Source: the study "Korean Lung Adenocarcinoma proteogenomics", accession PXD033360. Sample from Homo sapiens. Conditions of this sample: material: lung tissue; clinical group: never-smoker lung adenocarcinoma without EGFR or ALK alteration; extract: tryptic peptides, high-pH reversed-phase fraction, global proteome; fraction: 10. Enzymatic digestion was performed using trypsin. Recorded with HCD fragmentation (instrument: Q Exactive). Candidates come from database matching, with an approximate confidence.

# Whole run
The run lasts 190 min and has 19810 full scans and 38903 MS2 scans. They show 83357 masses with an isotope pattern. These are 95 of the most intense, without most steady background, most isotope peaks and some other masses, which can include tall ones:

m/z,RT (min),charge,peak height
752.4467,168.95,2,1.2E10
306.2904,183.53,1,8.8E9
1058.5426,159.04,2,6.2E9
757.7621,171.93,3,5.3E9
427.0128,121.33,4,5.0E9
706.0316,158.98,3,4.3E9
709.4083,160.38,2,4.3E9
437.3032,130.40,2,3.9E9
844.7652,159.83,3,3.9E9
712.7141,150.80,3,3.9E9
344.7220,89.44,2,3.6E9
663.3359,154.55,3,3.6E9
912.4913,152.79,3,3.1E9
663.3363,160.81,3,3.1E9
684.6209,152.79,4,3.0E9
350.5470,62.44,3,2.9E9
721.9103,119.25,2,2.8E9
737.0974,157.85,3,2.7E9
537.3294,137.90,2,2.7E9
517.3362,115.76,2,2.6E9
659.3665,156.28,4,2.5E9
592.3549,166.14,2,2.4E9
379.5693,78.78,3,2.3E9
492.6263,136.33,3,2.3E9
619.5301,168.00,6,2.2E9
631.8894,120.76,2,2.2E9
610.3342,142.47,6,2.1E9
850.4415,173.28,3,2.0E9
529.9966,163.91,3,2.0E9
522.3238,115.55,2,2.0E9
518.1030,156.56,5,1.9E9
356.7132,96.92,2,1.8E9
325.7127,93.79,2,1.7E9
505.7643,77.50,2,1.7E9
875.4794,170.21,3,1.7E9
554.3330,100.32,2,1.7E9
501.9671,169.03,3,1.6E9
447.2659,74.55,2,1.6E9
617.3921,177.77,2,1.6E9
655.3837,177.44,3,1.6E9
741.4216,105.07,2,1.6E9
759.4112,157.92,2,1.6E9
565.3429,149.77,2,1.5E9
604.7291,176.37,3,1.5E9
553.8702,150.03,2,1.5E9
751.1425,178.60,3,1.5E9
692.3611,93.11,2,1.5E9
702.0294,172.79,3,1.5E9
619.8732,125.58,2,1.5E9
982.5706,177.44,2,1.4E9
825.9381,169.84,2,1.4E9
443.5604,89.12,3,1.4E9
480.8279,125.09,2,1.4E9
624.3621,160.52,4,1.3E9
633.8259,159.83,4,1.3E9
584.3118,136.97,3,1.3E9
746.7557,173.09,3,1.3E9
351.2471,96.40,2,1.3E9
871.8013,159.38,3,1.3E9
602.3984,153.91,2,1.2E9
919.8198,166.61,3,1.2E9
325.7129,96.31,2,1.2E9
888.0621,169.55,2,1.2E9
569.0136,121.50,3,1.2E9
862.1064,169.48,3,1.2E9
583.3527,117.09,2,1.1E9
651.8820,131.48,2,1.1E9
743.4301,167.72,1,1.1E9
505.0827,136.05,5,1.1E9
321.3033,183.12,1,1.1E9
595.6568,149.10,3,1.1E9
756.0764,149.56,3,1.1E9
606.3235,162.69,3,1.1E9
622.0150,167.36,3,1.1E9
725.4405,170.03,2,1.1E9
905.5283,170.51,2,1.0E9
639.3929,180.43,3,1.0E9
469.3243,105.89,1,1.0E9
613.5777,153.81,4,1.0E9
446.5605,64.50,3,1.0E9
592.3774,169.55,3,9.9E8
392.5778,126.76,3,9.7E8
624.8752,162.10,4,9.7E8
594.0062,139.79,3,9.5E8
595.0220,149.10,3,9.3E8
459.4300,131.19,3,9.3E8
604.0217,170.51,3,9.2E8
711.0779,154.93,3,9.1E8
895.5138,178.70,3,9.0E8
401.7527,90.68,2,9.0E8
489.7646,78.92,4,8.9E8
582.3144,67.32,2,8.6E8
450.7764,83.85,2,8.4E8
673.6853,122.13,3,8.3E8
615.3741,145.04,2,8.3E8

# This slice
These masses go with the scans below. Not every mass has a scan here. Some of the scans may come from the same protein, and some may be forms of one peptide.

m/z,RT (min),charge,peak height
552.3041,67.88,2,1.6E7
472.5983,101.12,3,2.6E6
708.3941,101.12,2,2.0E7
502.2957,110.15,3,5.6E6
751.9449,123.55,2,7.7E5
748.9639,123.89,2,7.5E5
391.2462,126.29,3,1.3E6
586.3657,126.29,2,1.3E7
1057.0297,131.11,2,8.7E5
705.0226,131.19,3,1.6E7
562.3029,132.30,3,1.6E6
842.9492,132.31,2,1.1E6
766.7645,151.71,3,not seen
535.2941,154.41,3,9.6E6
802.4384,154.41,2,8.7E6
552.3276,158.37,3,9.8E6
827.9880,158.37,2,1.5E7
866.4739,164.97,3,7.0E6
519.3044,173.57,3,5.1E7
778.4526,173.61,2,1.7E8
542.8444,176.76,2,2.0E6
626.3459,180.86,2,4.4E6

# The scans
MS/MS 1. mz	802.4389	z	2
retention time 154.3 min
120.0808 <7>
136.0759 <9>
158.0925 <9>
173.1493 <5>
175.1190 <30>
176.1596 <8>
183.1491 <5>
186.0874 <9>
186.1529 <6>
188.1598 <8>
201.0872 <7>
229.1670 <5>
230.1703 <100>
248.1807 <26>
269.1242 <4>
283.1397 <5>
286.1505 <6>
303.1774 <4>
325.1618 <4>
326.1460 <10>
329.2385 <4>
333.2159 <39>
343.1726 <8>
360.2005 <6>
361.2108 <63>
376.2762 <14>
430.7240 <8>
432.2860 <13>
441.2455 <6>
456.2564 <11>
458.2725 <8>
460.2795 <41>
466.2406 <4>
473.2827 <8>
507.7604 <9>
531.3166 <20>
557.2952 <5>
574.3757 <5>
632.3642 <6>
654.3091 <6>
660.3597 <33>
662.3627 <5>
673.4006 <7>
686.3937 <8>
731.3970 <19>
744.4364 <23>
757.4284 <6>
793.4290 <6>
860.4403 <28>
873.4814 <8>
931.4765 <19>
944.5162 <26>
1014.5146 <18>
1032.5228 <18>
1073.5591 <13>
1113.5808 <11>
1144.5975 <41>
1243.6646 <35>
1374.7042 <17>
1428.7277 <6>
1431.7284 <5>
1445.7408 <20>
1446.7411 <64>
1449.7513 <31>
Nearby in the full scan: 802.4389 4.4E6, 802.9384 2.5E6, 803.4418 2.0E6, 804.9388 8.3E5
What each peak is: 175.1190 (y1+ +R), 303.1774 (y2+ +Q), 360.2005 (y3+ +G), 473.2827 (y4+ +L), 673.4006 (y6+ +TV), 744.4364 (y7+ +A), 873.4814 (y8+ +E), 944.5162 (y9+ +A), 1073.5591 (y10+ +E), 1144.5975 (y11+ +A), 1243.6646 (y12+ +V), 361.2108 (b1+ +[TMT6plex]-M), 460.2795 (b2+ +V), 531.3166 (b3+ +A), 660.3597 (b4+ +E), 731.3970 (b5+ +A), 860.4403 (b6+ +E), 931.4765 (b7+ +A), 1032.5228 (b8+ +T), 158.0925 (y1-NH3+), 286.1505 (y2-NH3+), 343.1726 (y3-NH3+), 456.2564 (y4-NH3+), 1014.5146 (b8-H2O+), 1113.5808 (b9-H2O+), 333.2159 (a1+), 432.2860 (a2+), 632.3642 (a4+), 793.4290 (parent-H2O++), 186.0874 (int. GQ), 201.0872 (int. AE), 230.1703 (cleaved tag)
Top candidate: [TMT6plex]-MVAEAEATVLGQR [0.99]
From: Cingulin (CGN, Q9P2M7)

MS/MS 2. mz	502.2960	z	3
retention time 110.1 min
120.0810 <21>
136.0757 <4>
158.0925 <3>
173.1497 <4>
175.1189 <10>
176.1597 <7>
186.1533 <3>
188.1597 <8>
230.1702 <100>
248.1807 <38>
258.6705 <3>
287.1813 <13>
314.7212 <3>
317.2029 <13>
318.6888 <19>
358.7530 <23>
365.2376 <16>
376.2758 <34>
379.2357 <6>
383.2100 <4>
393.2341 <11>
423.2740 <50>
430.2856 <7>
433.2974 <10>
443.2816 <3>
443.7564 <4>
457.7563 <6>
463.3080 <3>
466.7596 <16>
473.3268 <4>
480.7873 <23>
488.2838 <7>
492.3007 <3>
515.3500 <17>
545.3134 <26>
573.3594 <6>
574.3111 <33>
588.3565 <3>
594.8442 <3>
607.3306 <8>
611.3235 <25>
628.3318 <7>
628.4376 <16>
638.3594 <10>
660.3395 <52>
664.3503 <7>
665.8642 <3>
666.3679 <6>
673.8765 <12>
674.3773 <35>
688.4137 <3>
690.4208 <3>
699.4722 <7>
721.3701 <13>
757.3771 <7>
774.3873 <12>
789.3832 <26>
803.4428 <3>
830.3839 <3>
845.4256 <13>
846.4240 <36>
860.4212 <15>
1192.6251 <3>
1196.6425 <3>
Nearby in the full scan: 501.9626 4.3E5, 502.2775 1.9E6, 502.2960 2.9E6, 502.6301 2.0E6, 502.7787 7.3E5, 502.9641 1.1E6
What each peak is: 376.2758 (y1+ +K[TMT6plex]), 358.7530 (y4++ +ALR), 423.2740 (y5++ +E), 480.7873 (y6++ +D), 594.8442 (y8++ +ID), 317.2029 (b1+ +[TMT6plex]-S), 430.2856 (b2+ +I), 545.3134 (b3+ +D), 660.3395 (b4+ +D), 789.3832 (b5+ +E), 860.4212 (b6+ +A), 515.3500 (y2-NH3+), 628.4376 (y3-NH3+), 314.7212 (y3-NH3++), 699.4722 (y4-NH3+), 230.1702 (cleaved tag)
Top candidate: [TMT6plex]-SIDDEALRK[TMT6plex] [0.99]
From: Myotubularin-related protein 9 (MTMR9, Q96QG7)

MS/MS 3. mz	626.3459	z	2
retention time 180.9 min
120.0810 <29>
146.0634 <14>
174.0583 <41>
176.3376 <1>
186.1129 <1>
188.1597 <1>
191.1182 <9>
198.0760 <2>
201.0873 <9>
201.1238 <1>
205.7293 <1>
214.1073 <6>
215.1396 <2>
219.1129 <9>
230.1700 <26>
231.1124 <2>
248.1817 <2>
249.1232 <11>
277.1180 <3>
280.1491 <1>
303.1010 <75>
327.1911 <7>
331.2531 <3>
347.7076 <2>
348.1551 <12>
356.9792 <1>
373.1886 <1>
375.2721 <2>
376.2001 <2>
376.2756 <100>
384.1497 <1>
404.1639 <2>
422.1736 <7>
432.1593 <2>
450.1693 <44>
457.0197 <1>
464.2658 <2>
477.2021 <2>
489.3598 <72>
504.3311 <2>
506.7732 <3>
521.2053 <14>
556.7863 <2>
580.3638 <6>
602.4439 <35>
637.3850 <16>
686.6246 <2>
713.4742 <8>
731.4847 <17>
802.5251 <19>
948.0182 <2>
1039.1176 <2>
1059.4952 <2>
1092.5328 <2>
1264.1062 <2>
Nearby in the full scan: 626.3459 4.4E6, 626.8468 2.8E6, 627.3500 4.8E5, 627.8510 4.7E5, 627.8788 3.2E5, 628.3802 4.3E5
What each peak is: 376.2756 (y1+ +K[TMT6plex]), 489.3598 (y2+ +I), 602.4439 (y3+ +L), 731.4847 (y4+ +E), 802.5251 (y5+ +A), 174.0583 (b1+ +[Acetyl]-M), 303.1010 (b2+ +E), 450.1693 (b3+ +F), 521.2053 (b4+ +A), 713.4742 (y4-H2O+), 432.1593 (b3-H2O+), 146.0634 (a1+), 422.1736 (a3+), 191.1182 (int. FA-CO), 201.0873 (int. AE), 219.1129 (int. FA), 249.1232 (int. EF-CO), 277.1180 (int. EF), 348.1551 (int. EFA), 120.0810 (immonium F), 230.1700 (cleaved tag)
Top candidate: [Acetyl]-MEFAELIK[TMT6plex] [0.99]
From: Myotubularin-related protein 9 (MTMR9, Q96QG7)

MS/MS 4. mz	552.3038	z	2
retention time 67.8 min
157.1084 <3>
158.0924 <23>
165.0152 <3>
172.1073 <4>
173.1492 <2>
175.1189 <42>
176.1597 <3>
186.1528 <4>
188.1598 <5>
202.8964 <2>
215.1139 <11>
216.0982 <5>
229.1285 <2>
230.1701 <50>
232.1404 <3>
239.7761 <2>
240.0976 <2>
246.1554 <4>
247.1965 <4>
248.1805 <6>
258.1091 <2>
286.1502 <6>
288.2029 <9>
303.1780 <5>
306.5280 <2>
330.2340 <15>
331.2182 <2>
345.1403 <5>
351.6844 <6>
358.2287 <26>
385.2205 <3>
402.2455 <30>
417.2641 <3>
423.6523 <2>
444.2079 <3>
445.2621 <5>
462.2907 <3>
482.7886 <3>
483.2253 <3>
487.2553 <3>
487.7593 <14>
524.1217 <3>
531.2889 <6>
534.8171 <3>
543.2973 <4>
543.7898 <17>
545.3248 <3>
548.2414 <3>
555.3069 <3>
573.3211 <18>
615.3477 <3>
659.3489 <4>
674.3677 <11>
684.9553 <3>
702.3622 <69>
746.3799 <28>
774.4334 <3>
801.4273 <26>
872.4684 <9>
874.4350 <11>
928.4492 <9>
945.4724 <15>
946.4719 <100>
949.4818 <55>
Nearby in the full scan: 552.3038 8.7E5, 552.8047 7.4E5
What each peak is: 175.1189 (y1+ +R), 232.1404 (y2+ +G), 303.1780 (y3+ +A), 402.2455 (y4+ +V), 531.2889 (y5+ +E), 659.3489 (y6+ +Q), 746.3799 (y7+ +S), 358.2287 (b1+ +[TMT6plex]-Q), 445.2621 (b2+ +S), 573.3211 (b3+ +Q), 702.3622 (b4+ +E), 801.4273 (b5+ +V), 872.4684 (b6+ +A), 157.1084 (y1-H2O+), 158.0924 (y1-NH3+), 215.1139 (y2-NH3+), 286.1502 (y3-NH3+), 385.2205 (y4-NH3+), 555.3069 (b3-H2O+), 330.2340 (a1+), 417.2641 (a2+), 545.3248 (a3+), 674.3677 (a4+), 543.2973 (parent-H2O++), 543.7898 (parent-NH3++), 216.0982 (int. SQ), 240.0976 (int. QE-H2O), 258.1091 (int. QE), 345.1403 (int. SQE), 444.2079 (int. SQEV), 230.1701 (cleaved tag)
Top candidate: [TMT6plex]-QSQEVAGR [0.99]
From: Cingulin (CGN, Q9P2M7)

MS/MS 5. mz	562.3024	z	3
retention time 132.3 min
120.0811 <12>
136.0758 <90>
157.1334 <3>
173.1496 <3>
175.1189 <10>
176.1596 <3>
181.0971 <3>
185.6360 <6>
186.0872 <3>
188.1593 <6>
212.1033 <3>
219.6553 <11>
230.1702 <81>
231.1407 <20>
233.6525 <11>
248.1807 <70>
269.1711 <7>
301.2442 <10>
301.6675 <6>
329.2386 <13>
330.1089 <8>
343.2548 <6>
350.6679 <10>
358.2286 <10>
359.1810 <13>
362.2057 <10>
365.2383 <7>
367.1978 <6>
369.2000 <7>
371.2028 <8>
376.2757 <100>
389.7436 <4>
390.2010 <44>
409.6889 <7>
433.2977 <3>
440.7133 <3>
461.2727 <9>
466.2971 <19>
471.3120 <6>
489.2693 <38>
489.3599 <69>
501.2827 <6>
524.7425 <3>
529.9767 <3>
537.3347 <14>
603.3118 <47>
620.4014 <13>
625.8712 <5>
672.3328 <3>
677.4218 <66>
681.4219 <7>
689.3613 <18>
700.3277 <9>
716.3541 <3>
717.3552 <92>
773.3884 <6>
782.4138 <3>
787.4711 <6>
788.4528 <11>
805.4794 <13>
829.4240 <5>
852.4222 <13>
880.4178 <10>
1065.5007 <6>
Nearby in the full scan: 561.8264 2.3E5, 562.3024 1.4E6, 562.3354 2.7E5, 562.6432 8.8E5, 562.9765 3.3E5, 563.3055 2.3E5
What each peak is: 376.2757 (y1+ +K[TMT6plex]), 489.3599 (y2+ +L), 620.4014 (y3+ +M), 677.4218 (y4+ +G), 805.4794 (y5+ +Q), 390.2010 (b1+ +[TMT6plex]-C[Carbamidomethyl]), 489.2693 (b2+ +V), 603.3118 (b3+ +N), 717.3552 (b4+ +N), 880.4178 (b5+ +Y), 1065.5007 (b7+ +QG), 788.4528 (y5-NH3+), 700.3277 (b4-NH3+), 362.2057 (a1+), 461.2727 (a2+), 689.3613 (a4+), 852.4222 (a5+), 186.0872 (int. QG), 136.0758 (immonium Y), 230.1702 (cleaved tag)
Top candidate: [TMT6plex]-C[Carbamidomethyl]VNNYQGMLK[TMT6plex] [0.99]
From: TIP41-like protein (TIPRL, O75663)

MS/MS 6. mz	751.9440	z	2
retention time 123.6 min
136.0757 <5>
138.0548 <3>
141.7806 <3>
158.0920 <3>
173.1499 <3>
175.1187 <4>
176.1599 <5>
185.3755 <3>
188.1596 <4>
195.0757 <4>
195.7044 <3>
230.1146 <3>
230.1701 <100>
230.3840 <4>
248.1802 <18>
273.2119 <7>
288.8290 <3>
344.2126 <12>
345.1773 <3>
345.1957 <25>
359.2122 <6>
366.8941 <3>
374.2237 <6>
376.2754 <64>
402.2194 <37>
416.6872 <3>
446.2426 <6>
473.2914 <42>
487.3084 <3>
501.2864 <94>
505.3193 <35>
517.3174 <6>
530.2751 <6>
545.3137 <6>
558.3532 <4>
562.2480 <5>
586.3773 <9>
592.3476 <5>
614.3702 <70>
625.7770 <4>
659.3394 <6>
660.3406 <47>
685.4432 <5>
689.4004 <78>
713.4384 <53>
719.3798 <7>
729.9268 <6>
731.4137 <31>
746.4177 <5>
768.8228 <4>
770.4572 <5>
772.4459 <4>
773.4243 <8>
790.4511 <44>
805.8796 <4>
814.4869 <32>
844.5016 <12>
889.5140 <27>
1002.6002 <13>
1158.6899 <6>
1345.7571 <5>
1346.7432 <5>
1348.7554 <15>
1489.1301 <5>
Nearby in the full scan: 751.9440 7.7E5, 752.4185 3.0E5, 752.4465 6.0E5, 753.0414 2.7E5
What each peak is: 376.2754 (y1+ +K[TMT6plex]), 505.3193 (y2+ +E), 592.3476 (y3+ +S), 689.4004 (y4+ +P), 790.4511 (y5+ +T), 889.5140 (y6+ +V), 1002.6002 (y7+ +I), 1158.6899 (y9+ +GV), 345.1957 (b1+ +[TMT6plex]-D), 402.2194 (b2+ +G), 501.2864 (b3+ +V), 614.3702 (b4+ +I), 713.4384 (b5+ +V), 814.4869 (b6+ +T), 487.3084 (y2-H2O+), 772.4459 (y5-H2O+), 773.4243 (y5-NH3+), 374.2237 (a2+), 473.2914 (a3+), 586.3773 (a4+), 685.4432 (a5+), 230.1701 (cleaved tag)
Top candidate: [TMT6plex]-DGVIVTPSEK[TMT6plex] [0.99]
From: Interleukin enhancer-binding factor 2 (ILF2, Q12905)

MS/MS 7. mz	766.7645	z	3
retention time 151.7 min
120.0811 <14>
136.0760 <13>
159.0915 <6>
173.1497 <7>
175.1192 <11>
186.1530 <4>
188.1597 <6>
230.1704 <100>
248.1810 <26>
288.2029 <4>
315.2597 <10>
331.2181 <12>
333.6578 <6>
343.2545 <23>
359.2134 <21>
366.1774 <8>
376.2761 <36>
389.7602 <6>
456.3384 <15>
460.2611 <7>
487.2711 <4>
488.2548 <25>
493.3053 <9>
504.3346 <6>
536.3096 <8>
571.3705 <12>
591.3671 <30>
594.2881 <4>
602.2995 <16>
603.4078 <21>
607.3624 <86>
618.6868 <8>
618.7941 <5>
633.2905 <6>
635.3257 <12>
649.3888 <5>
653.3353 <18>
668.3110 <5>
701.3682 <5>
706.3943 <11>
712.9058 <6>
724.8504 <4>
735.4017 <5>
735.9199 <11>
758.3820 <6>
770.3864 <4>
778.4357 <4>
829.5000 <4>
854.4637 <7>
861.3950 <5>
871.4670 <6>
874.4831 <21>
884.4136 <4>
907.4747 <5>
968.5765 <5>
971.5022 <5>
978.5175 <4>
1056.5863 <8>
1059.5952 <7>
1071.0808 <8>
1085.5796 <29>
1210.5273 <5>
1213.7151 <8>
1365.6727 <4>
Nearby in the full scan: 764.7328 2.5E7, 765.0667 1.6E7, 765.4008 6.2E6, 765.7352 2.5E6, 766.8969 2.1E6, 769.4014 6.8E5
What each peak is: 376.2761 (y1+ +K[TMT6plex]), 504.3346 (y2+ +Q), 591.3671 (y3+ +S), 706.3943 (y4+ +D), 874.4831 (y6+ +PA), 1085.5796 (y8+ +PN), 735.4017 (y11++ +RID), 978.5175 (y15++), 343.2545 (b1+ +[TMT6plex]-L), 456.3384 (b2+ +I), 603.4078 (b3+ +F), 829.5000 (b5+ +PE), 493.3053 (b6++ +R), 1213.7151 (b8+ +ID), 607.3624 (b8++), 712.9058 (b10++ +PN), 854.4637 (b13++ +PAD), 971.5022 (y7-NH3+), 968.5765 (b6-NH3+), 315.2597 (a1+), 120.0811 (immonium F), 230.1704 (cleaved tag)
Top candidate: [TMT6plex]-LIFPERIDPNPADSQK[TMT6plex] [0.99]
From: TIP41-like protein (TIPRL, O75663)

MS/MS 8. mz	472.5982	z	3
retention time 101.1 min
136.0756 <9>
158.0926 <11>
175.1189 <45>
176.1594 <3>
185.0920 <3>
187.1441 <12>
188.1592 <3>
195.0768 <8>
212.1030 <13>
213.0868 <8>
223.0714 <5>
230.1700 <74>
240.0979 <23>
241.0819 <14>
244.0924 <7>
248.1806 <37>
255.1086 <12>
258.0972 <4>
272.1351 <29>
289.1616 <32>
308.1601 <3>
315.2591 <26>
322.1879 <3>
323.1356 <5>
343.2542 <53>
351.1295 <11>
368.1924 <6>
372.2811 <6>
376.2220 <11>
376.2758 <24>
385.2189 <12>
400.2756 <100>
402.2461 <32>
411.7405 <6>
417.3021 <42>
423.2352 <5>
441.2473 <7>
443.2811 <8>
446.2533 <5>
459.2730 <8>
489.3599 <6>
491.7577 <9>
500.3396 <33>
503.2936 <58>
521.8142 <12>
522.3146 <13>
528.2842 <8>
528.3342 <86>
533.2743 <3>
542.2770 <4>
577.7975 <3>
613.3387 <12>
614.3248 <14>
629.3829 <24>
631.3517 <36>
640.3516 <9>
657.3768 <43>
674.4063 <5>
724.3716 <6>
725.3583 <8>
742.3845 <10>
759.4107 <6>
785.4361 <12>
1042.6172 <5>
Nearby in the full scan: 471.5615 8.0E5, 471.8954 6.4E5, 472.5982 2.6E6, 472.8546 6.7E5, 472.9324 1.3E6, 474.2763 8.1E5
What each peak is: 175.1189 (y1+ +R), 289.1616 (y2+ +N), 402.2461 (y3+ +L), 503.2936 (y4+ +T), 631.3517 (y5+ +Q), 759.4107 (y6+ +Q), 343.2542 (b1+ +[TMT6plex]-L), 400.2756 (b2+ +G), 528.3342 (b3+ +Q), 657.3768 (b4+ +E), 785.4361 (b5+ +Q), 158.0926 (y1-NH3+), 272.1351 (y2-NH3+), 385.2189 (y3-NH3+), 613.3387 (y5-H2O+), 614.3248 (y5-NH3+), 742.3845 (y6-NH3+), 640.3516 (b4-NH3+), 315.2591 (a1+), 372.2811 (a2+), 500.3396 (a3+), 629.3829 (a4+), 230.1700 (cleaved tag)
Top candidate: [TMT6plex]-LGQEQQTLNR [0.99]
From: Cingulin (CGN, Q9P2M7)

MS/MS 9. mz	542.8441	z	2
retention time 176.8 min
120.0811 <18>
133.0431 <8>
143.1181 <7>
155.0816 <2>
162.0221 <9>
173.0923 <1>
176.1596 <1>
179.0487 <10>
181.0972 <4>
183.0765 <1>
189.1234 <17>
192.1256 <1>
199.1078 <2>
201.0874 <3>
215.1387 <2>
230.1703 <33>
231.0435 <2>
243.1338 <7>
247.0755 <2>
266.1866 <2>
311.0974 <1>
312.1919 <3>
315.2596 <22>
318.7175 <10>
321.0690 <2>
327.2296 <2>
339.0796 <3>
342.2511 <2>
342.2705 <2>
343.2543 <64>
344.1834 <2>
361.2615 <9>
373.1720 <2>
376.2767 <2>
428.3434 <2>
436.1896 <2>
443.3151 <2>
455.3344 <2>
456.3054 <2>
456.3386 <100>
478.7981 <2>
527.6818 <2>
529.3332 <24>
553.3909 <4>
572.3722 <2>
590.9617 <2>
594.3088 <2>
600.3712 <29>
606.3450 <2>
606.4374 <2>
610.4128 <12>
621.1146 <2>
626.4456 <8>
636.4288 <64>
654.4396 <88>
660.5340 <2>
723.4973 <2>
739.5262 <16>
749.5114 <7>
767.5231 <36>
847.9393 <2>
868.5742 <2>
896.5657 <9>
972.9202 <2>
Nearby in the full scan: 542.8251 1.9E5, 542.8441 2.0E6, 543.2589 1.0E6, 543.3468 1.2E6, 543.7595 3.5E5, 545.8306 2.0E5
What each peak is: 189.1234 (y2+ +AV), 343.2543 (b1+ +[TMT6plex]-I), 456.3386 (b2+ +L), 553.3909 (b3+ +P), 654.4396 (b4+ +T), 767.5231 (b5+ +L), 896.5657 (b6+ +E), 636.4288 (b4-H2O+), 749.5114 (b5-H2O+), 315.2596 (a1+), 428.3434 (a2+), 626.4456 (a4+), 739.5262 (a5+), 868.5742 (a6+), 173.0923 (int. EA-CO), 181.0972 (int. PT-H2O), 183.0765 (int. EA-H2O), 199.1078 (int. PT), 201.0874 (int. EA), 215.1387 (int. TL), 243.1338 (int. LE), 312.1919 (int. LPT), 344.1834 (int. TLE), 230.1703 (cleaved tag)
Top candidate: [TMT6plex]-ILPTLEAV [0.98]
From: Interleukin enhancer-binding factor 2 (ILF2, Q12905)

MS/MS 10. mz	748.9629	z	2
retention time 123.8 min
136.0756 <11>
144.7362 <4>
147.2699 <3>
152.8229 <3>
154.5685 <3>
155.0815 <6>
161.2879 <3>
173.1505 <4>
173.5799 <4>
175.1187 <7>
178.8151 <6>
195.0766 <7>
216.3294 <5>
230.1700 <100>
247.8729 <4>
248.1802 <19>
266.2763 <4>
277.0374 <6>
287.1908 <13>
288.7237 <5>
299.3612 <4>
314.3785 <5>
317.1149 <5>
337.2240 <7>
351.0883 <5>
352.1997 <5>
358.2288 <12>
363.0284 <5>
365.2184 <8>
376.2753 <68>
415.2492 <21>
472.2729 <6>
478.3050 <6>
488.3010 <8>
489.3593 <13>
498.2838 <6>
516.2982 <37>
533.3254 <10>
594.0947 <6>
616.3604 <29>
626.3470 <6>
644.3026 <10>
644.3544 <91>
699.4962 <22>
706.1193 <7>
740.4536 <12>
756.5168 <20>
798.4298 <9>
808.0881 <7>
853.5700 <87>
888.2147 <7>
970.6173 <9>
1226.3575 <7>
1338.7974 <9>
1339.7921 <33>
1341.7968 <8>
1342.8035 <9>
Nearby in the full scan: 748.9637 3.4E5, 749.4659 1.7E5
What each peak is: 376.2753 (y1+ +K[TMT6plex]), 489.3593 (y2+ +L), 699.4962 (y4+ +PL), 756.5168 (y5+ +G), 853.5700 (y6+ +P), 287.1908 (b1+ +[TMT6plex]-G), 358.2288 (b2+ +A), 415.2492 (b3+ +G), 516.2982 (b4+ +T), 644.3544 (b5+ +Q), 798.4298 (b7+ +PG), 533.3254 (y8-NH3++), 498.2838 (b4-H2O+), 626.3470 (b5-H2O+), 488.3010 (a4+), 616.3604 (a5+), 740.4536 (parent-NH3++), 155.0815 (int. PG), 365.2184 (int. PGPL), 478.3050 (int. PGPLL), 230.1700 (cleaved tag)
Top candidate: [TMT6plex]-GAGTQPGPLLK[TMT6plex] [0.99]
From: Inter-alpha-trypsin inhibitor heavy chain H5 (ITIH5, Q86UX2)

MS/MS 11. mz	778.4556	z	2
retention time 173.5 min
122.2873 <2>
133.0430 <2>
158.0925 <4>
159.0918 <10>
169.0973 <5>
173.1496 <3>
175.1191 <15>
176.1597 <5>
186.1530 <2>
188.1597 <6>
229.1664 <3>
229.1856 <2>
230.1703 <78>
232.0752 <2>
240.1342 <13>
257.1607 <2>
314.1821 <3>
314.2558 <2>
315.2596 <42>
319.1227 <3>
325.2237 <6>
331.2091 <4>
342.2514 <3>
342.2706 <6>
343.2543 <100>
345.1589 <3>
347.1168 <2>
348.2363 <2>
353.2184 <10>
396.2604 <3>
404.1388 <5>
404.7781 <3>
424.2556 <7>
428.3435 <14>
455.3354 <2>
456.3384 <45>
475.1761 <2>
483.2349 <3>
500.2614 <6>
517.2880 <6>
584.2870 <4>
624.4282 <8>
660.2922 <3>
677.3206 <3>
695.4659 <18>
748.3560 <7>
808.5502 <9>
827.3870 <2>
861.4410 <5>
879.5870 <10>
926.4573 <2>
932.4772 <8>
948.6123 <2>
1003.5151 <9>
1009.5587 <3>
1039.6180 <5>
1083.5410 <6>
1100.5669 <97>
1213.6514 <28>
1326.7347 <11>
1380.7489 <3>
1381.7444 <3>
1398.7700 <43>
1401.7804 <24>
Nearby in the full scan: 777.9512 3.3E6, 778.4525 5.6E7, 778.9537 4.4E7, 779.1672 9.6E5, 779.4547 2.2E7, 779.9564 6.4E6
What each peak is: 175.1191 (y1+ +R), 331.2091 (y3+ +GV), 517.2880 (y4+ +W), 677.3206 (y5+ +C[Carbamidomethyl]), 748.3560 (y6+ +A), 861.4410 (y7+ +L), 932.4772 (y8+ +A), 1003.5151 (y9+ +A), 1100.5669 (y10+ +P), 1213.6514 (y11+ +L), 343.2543 (b1+ +[TMT6plex]-L), 456.3384 (b2+ +L), 624.4282 (b4+ +PA), 695.4659 (b5+ +A), 808.5502 (b6+ +L), 879.5870 (b7+ +A), 1039.6180 (b8+ +C[Carbamidomethyl]), 158.0925 (y1-NH3+), 257.1607 (y2-NH3+), 314.1821 (y3-NH3+), 500.2614 (y4-NH3+), 660.2922 (y5-NH3+), 1083.5410 (y10-NH3+), 315.2596 (a1+), 428.3435 (a2+), 169.0973 (int. PA), 232.0752 (int. AC[Carbamidomethyl]), 240.1342 (int. PAA), 319.1227 (int. C[Carbamidomethyl]W-CO), 345.1589 (int. LAC[Carbamidomethyl]), 347.1168 (int. C[Carbamidomethyl]W), 353.2184 (int. LPAA), 404.1388 (int. C[Carbamidomethyl]WG), 424.2556 (int. PAALA), 475.1761 (int. AC[Carbamidomethyl]WG), 584.2870 (int. PAALAC[Carbamidomethyl]), 133.0430 (immonium C(cam)), 159.0918 (immonium W), 230.1703 (cleaved tag)
Top candidate: [TMT6plex]-LLPAALAC[Carbamidomethyl]WGVR [0.99]
From: Mesothelin (MSLN, Q13421)

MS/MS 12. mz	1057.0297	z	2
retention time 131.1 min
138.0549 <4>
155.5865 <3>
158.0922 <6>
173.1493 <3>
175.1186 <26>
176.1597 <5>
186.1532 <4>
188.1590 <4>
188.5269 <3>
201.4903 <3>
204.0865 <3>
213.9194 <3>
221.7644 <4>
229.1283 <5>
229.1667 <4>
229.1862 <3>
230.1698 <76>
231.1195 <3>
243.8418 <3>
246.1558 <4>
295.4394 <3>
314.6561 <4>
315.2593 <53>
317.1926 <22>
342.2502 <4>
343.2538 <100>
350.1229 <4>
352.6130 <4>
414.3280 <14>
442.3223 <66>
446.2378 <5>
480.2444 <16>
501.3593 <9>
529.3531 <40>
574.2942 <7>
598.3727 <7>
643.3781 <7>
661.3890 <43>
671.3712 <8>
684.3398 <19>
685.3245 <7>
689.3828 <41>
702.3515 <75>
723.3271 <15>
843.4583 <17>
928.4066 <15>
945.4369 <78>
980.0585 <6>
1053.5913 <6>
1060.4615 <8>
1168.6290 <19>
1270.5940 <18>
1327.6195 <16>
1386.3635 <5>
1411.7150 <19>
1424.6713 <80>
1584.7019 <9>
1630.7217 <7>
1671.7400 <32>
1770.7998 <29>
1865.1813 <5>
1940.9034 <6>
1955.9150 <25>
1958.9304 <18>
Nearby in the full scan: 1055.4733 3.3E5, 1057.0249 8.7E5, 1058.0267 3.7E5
What each peak is: 175.1186 (y1+ +R), 246.1558 (y2+ +A), 317.1926 (y3+ +A), 446.2378 (y4+ +E), 574.2942 (y5+ +Q), 702.3515 (y6+ +Q), 945.4369 (y8+ +QD), 1060.4615 (y9+ +D), 1270.5940 (y11+ +PL), 1327.6195 (y12+ +G), 1424.6713 (y13+ +P), 1584.7019 (y14+ +C[Carbamidomethyl]), 1671.7400 (y15+ +S), 1770.7998 (y16+ +V), 343.2538 (b1+ +[TMT6plex]-L), 442.3223 (b2+ +V), 529.3531 (b3+ +S), 689.3828 (b4+ +C[Carbamidomethyl]), 843.4583 (b6+ +PG), 1053.5913 (b8+ +PL), 1168.6290 (b9+ +D), 1411.7150 (b11+ +QD), 158.0922 (y1-NH3+), 229.1283 (y2-NH3+), 684.3398 (y6-H2O+), 685.3245 (y6-NH3+), 928.4066 (y8-NH3+), 671.3712 (b4-H2O+), 315.2593 (a1+), 414.3280 (a2+), 501.3593 (a3+), 661.3890 (a4+), 480.2444 (int. PGPLD), 230.1698 (cleaved tag)
Top candidate: [TMT6plex]-LVSC[Carbamidomethyl]PGPLDQDQQEAAR [0.99]
From: Mesothelin (MSLN, Q13421)

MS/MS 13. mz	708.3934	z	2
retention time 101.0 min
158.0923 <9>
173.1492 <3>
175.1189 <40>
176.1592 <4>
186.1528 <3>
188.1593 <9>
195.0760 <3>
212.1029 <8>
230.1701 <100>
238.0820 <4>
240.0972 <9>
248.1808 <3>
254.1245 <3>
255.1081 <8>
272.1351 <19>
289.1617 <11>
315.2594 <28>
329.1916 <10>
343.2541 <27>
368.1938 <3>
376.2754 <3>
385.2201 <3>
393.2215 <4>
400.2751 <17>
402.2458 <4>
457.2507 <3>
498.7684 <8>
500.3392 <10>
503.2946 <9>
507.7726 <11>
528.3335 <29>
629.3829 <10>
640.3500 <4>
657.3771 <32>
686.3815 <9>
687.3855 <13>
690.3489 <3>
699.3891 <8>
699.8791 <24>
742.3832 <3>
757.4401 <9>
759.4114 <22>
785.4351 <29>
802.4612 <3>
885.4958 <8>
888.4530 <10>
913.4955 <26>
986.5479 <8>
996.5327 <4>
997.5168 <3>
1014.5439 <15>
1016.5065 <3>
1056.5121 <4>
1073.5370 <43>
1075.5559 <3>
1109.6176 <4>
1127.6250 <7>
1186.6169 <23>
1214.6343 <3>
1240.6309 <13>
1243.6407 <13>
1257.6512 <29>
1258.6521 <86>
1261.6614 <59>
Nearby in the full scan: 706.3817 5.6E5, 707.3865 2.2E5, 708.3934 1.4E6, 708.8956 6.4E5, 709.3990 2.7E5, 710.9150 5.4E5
Same neutral mass as scan 8, at another charge and at about the same time. The peaks in common include scan 8's b3+, b4+, b5+, y1+, y2+, y3+, y4+ and y6+.
What each peak is: 175.1189 (y1+ +R), 289.1617 (y2+ +N), 402.2458 (y3+ +L), 503.2946 (y4+ +T), 759.4114 (y6+ +QQ), 888.4530 (y7+ +E), 1016.5065 (y8+ +Q), 1073.5370 (y9+ +G), 343.2541 (b1+ +[TMT6plex]-L), 400.2751 (b2+ +G), 528.3335 (b3+ +Q), 657.3771 (b4+ +E), 785.4351 (b5+ +Q), 913.4955 (b6+ +Q), 1014.5439 (b7+ +T), 1127.6250 (b8+ +L), 158.0923 (y1-NH3+), 272.1351 (y2-NH3+), 385.2201 (y3-NH3+), 742.3832 (y6-NH3+), 1056.5121 (y9-NH3+), 640.3500 (b4-NH3+), 996.5327 (b7-H2O+), 997.5168 (b7-NH3+), 1109.6176 (b8-H2O+), 315.2594 (a1+), 500.3392 (a3+), 629.3829 (a4+), 757.4401 (a5+), 885.4958 (a6+), 986.5479 (a7+), 699.3891 (parent-H2O++), 699.8791 (parent-NH3++), 230.1701 (cleaved tag)
Top candidate: [TMT6plex]-LGQEQQTLNR [0.99]
From: Cingulin (CGN, Q9P2M7)

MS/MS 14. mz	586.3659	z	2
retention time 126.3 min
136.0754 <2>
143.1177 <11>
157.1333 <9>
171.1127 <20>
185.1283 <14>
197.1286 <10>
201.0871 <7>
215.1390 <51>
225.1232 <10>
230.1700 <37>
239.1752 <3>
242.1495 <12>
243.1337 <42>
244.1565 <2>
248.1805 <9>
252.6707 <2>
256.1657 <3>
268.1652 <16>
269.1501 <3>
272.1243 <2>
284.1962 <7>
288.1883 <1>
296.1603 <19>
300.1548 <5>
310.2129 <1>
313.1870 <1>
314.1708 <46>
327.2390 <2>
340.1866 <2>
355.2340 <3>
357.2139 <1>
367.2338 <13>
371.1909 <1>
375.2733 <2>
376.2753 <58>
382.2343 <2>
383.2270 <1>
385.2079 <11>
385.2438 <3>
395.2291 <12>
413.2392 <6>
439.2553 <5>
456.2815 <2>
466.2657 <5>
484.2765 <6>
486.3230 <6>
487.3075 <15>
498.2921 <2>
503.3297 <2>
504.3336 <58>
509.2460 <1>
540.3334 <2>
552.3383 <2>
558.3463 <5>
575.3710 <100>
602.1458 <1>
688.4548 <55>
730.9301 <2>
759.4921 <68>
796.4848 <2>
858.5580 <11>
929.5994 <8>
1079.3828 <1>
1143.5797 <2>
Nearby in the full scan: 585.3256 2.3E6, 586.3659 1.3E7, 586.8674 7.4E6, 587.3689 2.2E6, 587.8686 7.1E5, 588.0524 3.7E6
What each peak is: 376.2753 (y1+ +K[TMT6plex]), 504.3336 (y2+ +Q), 575.3710 (y3+ +A), 688.4548 (y4+ +L), 759.4921 (y5+ +A), 858.5580 (y6+ +V), 929.5994 (y7+ +A), 243.1337 (b2+ +EL), 314.1708 (b3+ +A), 413.2392 (b4+ +V), 484.2765 (b5+ +A), 486.3230 (y2-H2O+), 487.3075 (y2-NH3+), 558.3463 (y3-NH3+), 225.1232 (b2-H2O+), 296.1603 (b3-H2O+), 395.2291 (b4-H2O+), 466.2657 (b5-H2O+), 215.1390 (a2+), 385.2438 (a4+), 456.2815 (a5+), 143.1177 (int. AV-CO), 157.1333 (int. LA-CO), 171.1127 (int. AV), 185.1283 (int. LA), 242.1495 (int. AVA), 256.1657 (int. ALA), 284.1962 (int. LAV), 313.1870 (int. LAQ), 355.2340 (int. LAVA), 230.1700 (cleaved tag)
Top candidate: ELAVALAQK[TMT6plex] [0.99]
From: Mesothelin (MSLN, Q13421)

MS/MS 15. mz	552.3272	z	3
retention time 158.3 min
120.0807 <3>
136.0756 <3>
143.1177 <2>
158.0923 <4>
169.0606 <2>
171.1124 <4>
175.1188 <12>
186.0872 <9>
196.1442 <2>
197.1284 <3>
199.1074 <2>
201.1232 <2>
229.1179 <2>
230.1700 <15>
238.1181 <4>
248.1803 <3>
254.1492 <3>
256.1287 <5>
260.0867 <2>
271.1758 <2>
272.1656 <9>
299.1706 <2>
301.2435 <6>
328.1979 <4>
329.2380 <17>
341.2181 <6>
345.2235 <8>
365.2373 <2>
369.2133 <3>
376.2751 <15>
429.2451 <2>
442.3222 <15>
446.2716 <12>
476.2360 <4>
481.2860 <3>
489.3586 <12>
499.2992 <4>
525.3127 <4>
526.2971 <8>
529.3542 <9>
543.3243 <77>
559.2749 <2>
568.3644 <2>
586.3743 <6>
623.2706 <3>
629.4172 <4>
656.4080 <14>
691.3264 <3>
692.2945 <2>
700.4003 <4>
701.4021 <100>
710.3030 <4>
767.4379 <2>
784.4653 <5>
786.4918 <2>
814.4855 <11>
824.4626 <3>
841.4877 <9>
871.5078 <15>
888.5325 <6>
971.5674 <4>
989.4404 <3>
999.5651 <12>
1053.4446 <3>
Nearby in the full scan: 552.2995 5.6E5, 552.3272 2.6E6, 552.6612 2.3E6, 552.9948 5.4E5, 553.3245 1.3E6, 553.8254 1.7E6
What each peak is: 175.1188 (y1+ +R), 345.2235 (y3+ +GI), 446.2716 (y4+ +T), 543.3243 (y5+ +P), 272.1656 (y5++), 656.4080 (y6+ +L), 784.4653 (y7+ +Q), 841.4877 (y8+ +G), 329.2380 (b1+ +[TMT6plex]-V), 442.3222 (b2+ +L), 529.3542 (b3+ +S), 586.3743 (b4+ +G), 701.4021 (b5+ +D), 814.4855 (b6+ +L), 871.5078 (b7+ +G), 999.5651 (b8+ +Q), 158.0923 (y1-NH3+), 271.1758 (y2-NH3+), 328.1979 (y3-NH3+), 429.2451 (y4-NH3+), 525.3127 (y5-H2O+), 526.2971 (y5-NH3+), 767.4379 (y7-NH3+), 824.4626 (y8-NH3+), 568.3644 (b4-H2O+), 301.2435 (a1+), 786.4918 (a6+), 971.5674 (a8+), 143.1177 (int. LG-CO), 171.1124 (int. LG), 186.0872 (int. GQ), 199.1074 (int. PT), 201.1232 (int. LS), 229.1179 (int. DL), 238.1181 (int. PTG-H2O), 256.1287 (int. PTG), 260.0867 (int. SGD), 299.1706 (int. LGQ), 369.2133 (int. LPTG), 230.1700 (cleaved tag)
Top candidate: [TMT6plex]-VLSGDLGQLPTGIR [0.99]
From: Phosphoenolpyruvate carboxykinase [GTP], mitochondrial (PCK2, Q16822)

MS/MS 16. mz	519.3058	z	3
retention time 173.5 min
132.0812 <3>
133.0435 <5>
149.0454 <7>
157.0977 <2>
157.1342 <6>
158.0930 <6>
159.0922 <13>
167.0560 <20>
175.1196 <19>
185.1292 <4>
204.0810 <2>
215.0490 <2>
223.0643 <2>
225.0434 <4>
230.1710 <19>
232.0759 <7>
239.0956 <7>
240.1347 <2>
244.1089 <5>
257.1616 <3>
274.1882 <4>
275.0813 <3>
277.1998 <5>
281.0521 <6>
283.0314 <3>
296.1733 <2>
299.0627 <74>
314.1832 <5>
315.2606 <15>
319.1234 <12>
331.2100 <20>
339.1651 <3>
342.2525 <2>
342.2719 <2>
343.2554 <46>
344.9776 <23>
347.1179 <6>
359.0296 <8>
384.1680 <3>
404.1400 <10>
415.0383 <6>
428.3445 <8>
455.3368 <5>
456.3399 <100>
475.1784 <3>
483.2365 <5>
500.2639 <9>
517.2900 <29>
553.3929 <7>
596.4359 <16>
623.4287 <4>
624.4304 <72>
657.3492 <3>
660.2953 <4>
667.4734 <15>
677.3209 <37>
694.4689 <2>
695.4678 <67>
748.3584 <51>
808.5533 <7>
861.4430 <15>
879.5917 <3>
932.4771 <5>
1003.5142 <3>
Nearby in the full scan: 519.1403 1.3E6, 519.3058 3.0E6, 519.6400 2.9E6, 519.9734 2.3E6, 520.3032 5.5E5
Same neutral mass as scan 11, at another charge and at about the same time. Recurring here: that scan's y1+, y3+, y4+, y5+, y6+, y7+, y8+ and y9+.
What each peak is: 175.1196 (y1+ +R), 274.1882 (y2+ +V), 331.2100 (y3+ +G), 517.2900 (y4+ +W), 677.3209 (y5+ +C[Carbamidomethyl]), 339.1651 (y5++), 748.3584 (y6+ +A), 861.4430 (y7+ +L), 932.4771 (y8+ +A), 1003.5142 (y9+ +A), 343.2554 (b1+ +[TMT6plex]-L), 456.3399 (b2+ +L), 553.3929 (b3+ +P), 624.4304 (b4+ +A), 695.4678 (b5+ +A), 808.5533 (b6+ +L), 879.5917 (b7+ +A), 158.0930 (y1-NH3+), 257.1616 (y2-NH3+), 314.1832 (y3-NH3+), 500.2639 (y4-NH3+), 660.2953 (y5-NH3+), 315.2606 (a1+), 428.3445 (a2+), 596.4359 (a4+), 667.4734 (a5+), 157.0977 (int. GV), 157.1342 (int. AL-CO), 185.1292 (int. AL), 204.0810 (int. AC[Carbamidomethyl]-CO), 232.0759 (int. AC[Carbamidomethyl]), 240.1347 (int. PAA), 244.1089 (int. WG), 319.1234 (int. C[Carbamidomethyl]W-CO), 347.1179 (int. C[Carbamidomethyl]W), 404.1400 (int. C[Carbamidomethyl]WG), 475.1784 (int. AC[Carbamidomethyl]WG), 133.0435 (immonium C(cam)), 159.0922 (immonium W), 230.1710 (cleaved tag)
Top candidate: [TMT6plex]-LLPAALAC[Carbamidomethyl]WGVR [0.99]
From: Mesothelin (MSLN, Q13421)

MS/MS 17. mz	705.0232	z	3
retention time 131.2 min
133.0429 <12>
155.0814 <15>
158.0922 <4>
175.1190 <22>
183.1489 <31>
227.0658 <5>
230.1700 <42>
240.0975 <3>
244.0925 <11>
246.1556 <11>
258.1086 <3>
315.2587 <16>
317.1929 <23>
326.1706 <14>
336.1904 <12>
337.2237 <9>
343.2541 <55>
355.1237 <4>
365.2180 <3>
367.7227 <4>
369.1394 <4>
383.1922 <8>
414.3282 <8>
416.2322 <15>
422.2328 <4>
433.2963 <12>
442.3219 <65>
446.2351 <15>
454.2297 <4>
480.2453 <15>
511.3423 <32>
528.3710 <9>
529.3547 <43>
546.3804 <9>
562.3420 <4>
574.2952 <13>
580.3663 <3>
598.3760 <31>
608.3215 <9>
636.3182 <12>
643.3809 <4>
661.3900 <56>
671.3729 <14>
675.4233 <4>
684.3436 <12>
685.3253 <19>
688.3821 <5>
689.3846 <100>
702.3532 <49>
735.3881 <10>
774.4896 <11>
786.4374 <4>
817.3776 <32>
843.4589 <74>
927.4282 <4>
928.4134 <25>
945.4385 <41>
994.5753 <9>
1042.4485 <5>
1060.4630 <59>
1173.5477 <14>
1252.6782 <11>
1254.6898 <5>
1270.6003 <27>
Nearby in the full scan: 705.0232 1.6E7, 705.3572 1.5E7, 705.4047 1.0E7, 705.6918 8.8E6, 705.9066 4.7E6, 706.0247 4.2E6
The same neutral mass as scan 12, in a different charge state and at about the same time. The peaks in common include scan 12's y2+, y3+, y4+, y5+, y6+, y8+, y9+ and y11+.
What each peak is: 175.1190 (y1+ +R), 246.1556 (y2+ +A), 317.1929 (y3+ +A), 446.2351 (y4+ +E), 574.2952 (y5+ +Q), 702.3532 (y6+ +Q), 817.3776 (y7+ +D), 945.4385 (y8+ +Q), 1060.4630 (y9+ +D), 1173.5477 (y10+ +L), 1270.6003 (y11+ +P), 343.2541 (b1+ +[TMT6plex]-L), 442.3219 (b2+ +V), 529.3547 (b3+ +S), 689.3846 (b4+ +C[Carbamidomethyl]), 786.4374 (b5+ +P), 843.4589 (b6+ +G), 158.0922 (y1-NH3+), 684.3436 (y6-H2O+), 685.3253 (y6-NH3+), 927.4282 (y8-H2O+), 928.4134 (y8-NH3+), 1042.4485 (y9-H2O+), 511.3423 (b3-H2O+), 671.3729 (b4-H2O+), 315.2587 (a1+), 414.3282 (a2+), 661.3900 (a4+), 155.0814 (int. PG), 240.0975 (int. QE-H2O), 244.0925 (int. DQ), 258.1086 (int. QE), 326.1706 (int. PLD), 365.2180 (int. PGPL), 383.1922 (int. GPLD), 454.2297 (int. PLDQ), 480.2453 (int. PGPLD), 133.0429 (immonium C(cam)), 230.1700 (cleaved tag)
Top candidate: [TMT6plex]-LVSC[Carbamidomethyl]PGPLDQDQQEAAR [0.99]
From: Mesothelin (MSLN, Q13421)
Further peaks fit a co-eluting peptide: [TMT6plex]-ADGYVLEGK[TMT6plex] (2+, m/z 705.40): 416.2322 (b2+), 433.2963 (y2+), 562.3420 (y3+), 636.3182 (b4+), 675.4233 (y4+), 735.3881 (b5+), 774.4896 (y5+), 994.5753 (y7+)

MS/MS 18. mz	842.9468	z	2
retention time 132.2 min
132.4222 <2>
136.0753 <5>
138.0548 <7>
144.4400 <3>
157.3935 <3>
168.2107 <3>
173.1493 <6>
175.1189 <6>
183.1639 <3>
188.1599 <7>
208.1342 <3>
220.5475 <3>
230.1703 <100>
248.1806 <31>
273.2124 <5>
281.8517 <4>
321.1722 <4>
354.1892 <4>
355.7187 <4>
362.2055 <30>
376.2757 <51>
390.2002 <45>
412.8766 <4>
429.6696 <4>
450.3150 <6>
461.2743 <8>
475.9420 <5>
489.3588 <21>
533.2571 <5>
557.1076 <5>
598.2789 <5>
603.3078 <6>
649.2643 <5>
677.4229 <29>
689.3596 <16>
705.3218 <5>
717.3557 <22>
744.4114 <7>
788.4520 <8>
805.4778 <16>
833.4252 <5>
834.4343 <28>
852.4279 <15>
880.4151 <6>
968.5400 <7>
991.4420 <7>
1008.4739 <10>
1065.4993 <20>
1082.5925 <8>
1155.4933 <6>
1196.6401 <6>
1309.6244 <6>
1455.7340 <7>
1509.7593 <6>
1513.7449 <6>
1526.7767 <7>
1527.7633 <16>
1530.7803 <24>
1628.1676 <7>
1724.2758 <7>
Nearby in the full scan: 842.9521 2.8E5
Same neutral mass as scan 5, at another charge and at about the same time. Recurring here: that scan's b3+, b4+, b5+, b7+, y1+, y2+, y4+ and y5+.
What each peak is: 376.2757 (y1+ +K[TMT6plex]), 489.3588 (y2+ +L), 677.4229 (y4+ +GM), 805.4778 (y5+ +Q), 968.5400 (y6+ +Y), 1082.5925 (y7+ +N), 1196.6401 (y8+ +N), 390.2002 (b1+ +[TMT6plex]-C[Carbamidomethyl]), 603.3078 (b3+ +VN), 717.3557 (b4+ +N), 880.4151 (b5+ +Y), 1008.4739 (b6+ +Q), 1065.4993 (b7+ +G), 1309.6244 (b9+ +ML), 788.4520 (y5-NH3+), 991.4420 (b6-NH3+), 362.2055 (a1+), 461.2743 (a2+), 689.3596 (a4+), 852.4279 (a5+), 834.4343 (parent-NH3++), 136.0753 (immonium Y), 230.1703 (cleaved tag)
Top candidate: [TMT6plex]-C[Carbamidomethyl]VNNYQGMLK[TMT6plex] [0.99]
From: TIP41-like protein (TIPRL, O75663)

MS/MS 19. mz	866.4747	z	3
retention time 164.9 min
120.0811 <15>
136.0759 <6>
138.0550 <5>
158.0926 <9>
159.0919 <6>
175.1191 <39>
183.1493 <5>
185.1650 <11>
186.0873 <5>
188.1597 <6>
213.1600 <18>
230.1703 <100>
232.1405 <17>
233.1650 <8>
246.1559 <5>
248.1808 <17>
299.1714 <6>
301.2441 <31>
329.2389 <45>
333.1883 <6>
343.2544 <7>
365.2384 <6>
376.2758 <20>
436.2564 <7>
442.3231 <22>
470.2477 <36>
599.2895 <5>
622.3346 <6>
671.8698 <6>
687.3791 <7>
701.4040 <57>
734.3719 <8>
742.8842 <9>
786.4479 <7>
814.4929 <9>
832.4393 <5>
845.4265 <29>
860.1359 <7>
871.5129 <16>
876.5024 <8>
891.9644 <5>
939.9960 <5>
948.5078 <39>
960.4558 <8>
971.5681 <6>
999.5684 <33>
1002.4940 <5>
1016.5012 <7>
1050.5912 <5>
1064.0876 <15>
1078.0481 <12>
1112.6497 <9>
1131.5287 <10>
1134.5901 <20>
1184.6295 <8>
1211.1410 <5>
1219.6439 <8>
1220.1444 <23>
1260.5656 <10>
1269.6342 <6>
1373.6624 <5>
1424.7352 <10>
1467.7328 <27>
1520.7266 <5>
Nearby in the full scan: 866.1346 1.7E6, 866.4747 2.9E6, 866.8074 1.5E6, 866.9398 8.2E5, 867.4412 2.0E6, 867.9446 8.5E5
What each peak is: 175.1191 (y1+ +R), 246.1559 (y2+ +A), 333.1883 (y3+ +S), 470.2477 (y4+ +H), 599.2895 (y5+ +E), 845.4265 (y7+ +FV), 960.4558 (y8+ +D), 742.8842 (y13++), 891.9644 (y16++ +GQL), 948.5078 (y17++ +L), 1078.0481 (y20++ +SGD), 1134.5901 (y21++ +L), 329.2389 (b1+ +[TMT6plex]-V), 442.3231 (b2+ +L), 701.4040 (b5+ +SGD), 814.4929 (b6+ +L), 871.5129 (b7+ +G), 999.5684 (b8+ +Q), 1112.6497 (b9+ +L), 876.5024 (b15++), 1064.0876 (b18++ +FVE), 158.0926 (y1-NH3+), 1269.6342 (y11-NH3+), 1467.7328 (y13-NH3+), 734.3719 (y13-NH3++), 939.9960 (y17-NH3++), 301.2441 (a1+), 971.5681 (a8+), 860.1359 (parent-H2O+++), 186.0873 (int. GQ), 299.1714 (int. LGQ), 120.0811 (immonium F), 230.1703 (cleaved tag)
Top candidate: [TMT6plex]-VLSGDLGQLPTGIRDFVEHSAR isolated at M+1 [0.99]
From: Phosphoenolpyruvate carboxykinase [GTP], mitochondrial (PCK2, Q16822)

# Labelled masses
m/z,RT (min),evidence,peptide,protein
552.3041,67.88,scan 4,[TMT6plex]-QSQEVAGR,CGN
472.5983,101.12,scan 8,[TMT6plex]-LGQEQQTLNR,CGN
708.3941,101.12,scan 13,[TMT6plex]-LGQEQQTLNR,CGN
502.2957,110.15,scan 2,[TMT6plex]-SIDDEALRK[TMT6plex],MTMR9
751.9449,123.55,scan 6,[TMT6plex]-DGVIVTPSEK[TMT6plex],ILF2
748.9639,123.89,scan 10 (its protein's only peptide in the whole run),[TMT6plex]-GAGTQPGPLLK[TMT6plex],ITIH5 (rests on one peptide)
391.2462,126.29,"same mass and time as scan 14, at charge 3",ELAVALAQK[TMT6plex],MSLN
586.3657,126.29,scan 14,ELAVALAQK[TMT6plex],MSLN
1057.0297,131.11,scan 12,[TMT6plex]-LVSC[Carbamidomethyl]PGPLDQDQQEAAR,MSLN
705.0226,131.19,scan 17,[TMT6plex]-LVSC[Carbamidomethyl]PGPLDQDQQEAAR,MSLN
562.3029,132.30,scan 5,[TMT6plex]-C[Carbamidomethyl]VNNYQGMLK[TMT6plex],TIPRL
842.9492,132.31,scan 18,[TMT6plex]-C[Carbamidomethyl]VNNYQGMLK[TMT6plex],TIPRL
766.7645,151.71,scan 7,[TMT6plex]-LIFPERIDPNPADSQK[TMT6plex],TIPRL
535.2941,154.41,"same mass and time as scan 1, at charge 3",[TMT6plex]-MVAEAEATVLGQR,CGN
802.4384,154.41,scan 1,[TMT6plex]-MVAEAEATVLGQR,CGN
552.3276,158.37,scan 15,[TMT6plex]-VLSGDLGQLPTGIR,PCK2
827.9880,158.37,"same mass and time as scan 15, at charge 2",[TMT6plex]-VLSGDLGQLPTGIR,PCK2
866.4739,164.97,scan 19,[TMT6plex]-VLSGDLGQLPTGIRDFVEHSAR isolated at M+1,PCK2
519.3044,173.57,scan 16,[TMT6plex]-LLPAALAC[Carbamidomethyl]WGVR,MSLN
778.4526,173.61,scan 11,[TMT6plex]-LLPAALAC[Carbamidomethyl]WGVR,MSLN
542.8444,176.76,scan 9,[TMT6plex]-ILPTLEAV,ILF2
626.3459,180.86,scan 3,[Acetyl]-MEFAELIK[TMT6plex],MTMR9

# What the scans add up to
- Scans 1, 4, 8 and 13: 3 peptides of Cingulin (CGN, Q9P2M7). These scans cover residues 649-656, 705-717 and 812-821 of its 1203 residues.
- Scans 2 and 3: 2 peptides of Myotubularin-related protein 9 (MTMR9, Q96QG7). These scans cover residues 1-8 and 167-175 of its 549 residues.
- Scans 5, 7 and 18: 2 peptides of TIP41-like protein (TIPRL, O75663). These scans cover residues 75-84 and 252-267 of its 272 residues.
- Scans 6 and 9: 2 peptides of Interleukin enhancer-binding factor 2 (ILF2, Q12905). These scans cover residues 128-135 and 347-356 of its 390 residues.
- Scans 11, 12, 14, 16 and 17: 3 peptides of Mesothelin (MSLN, Q13421). These scans cover residues 84-92, 162-173 and 208-224 of its 630 residues.
- Scans 15 and 19: 2 peptides of Phosphoenolpyruvate carboxykinase [GTP], mitochondrial (PCK2, Q16822). These scans cover residues 32-53 of its 640 residues.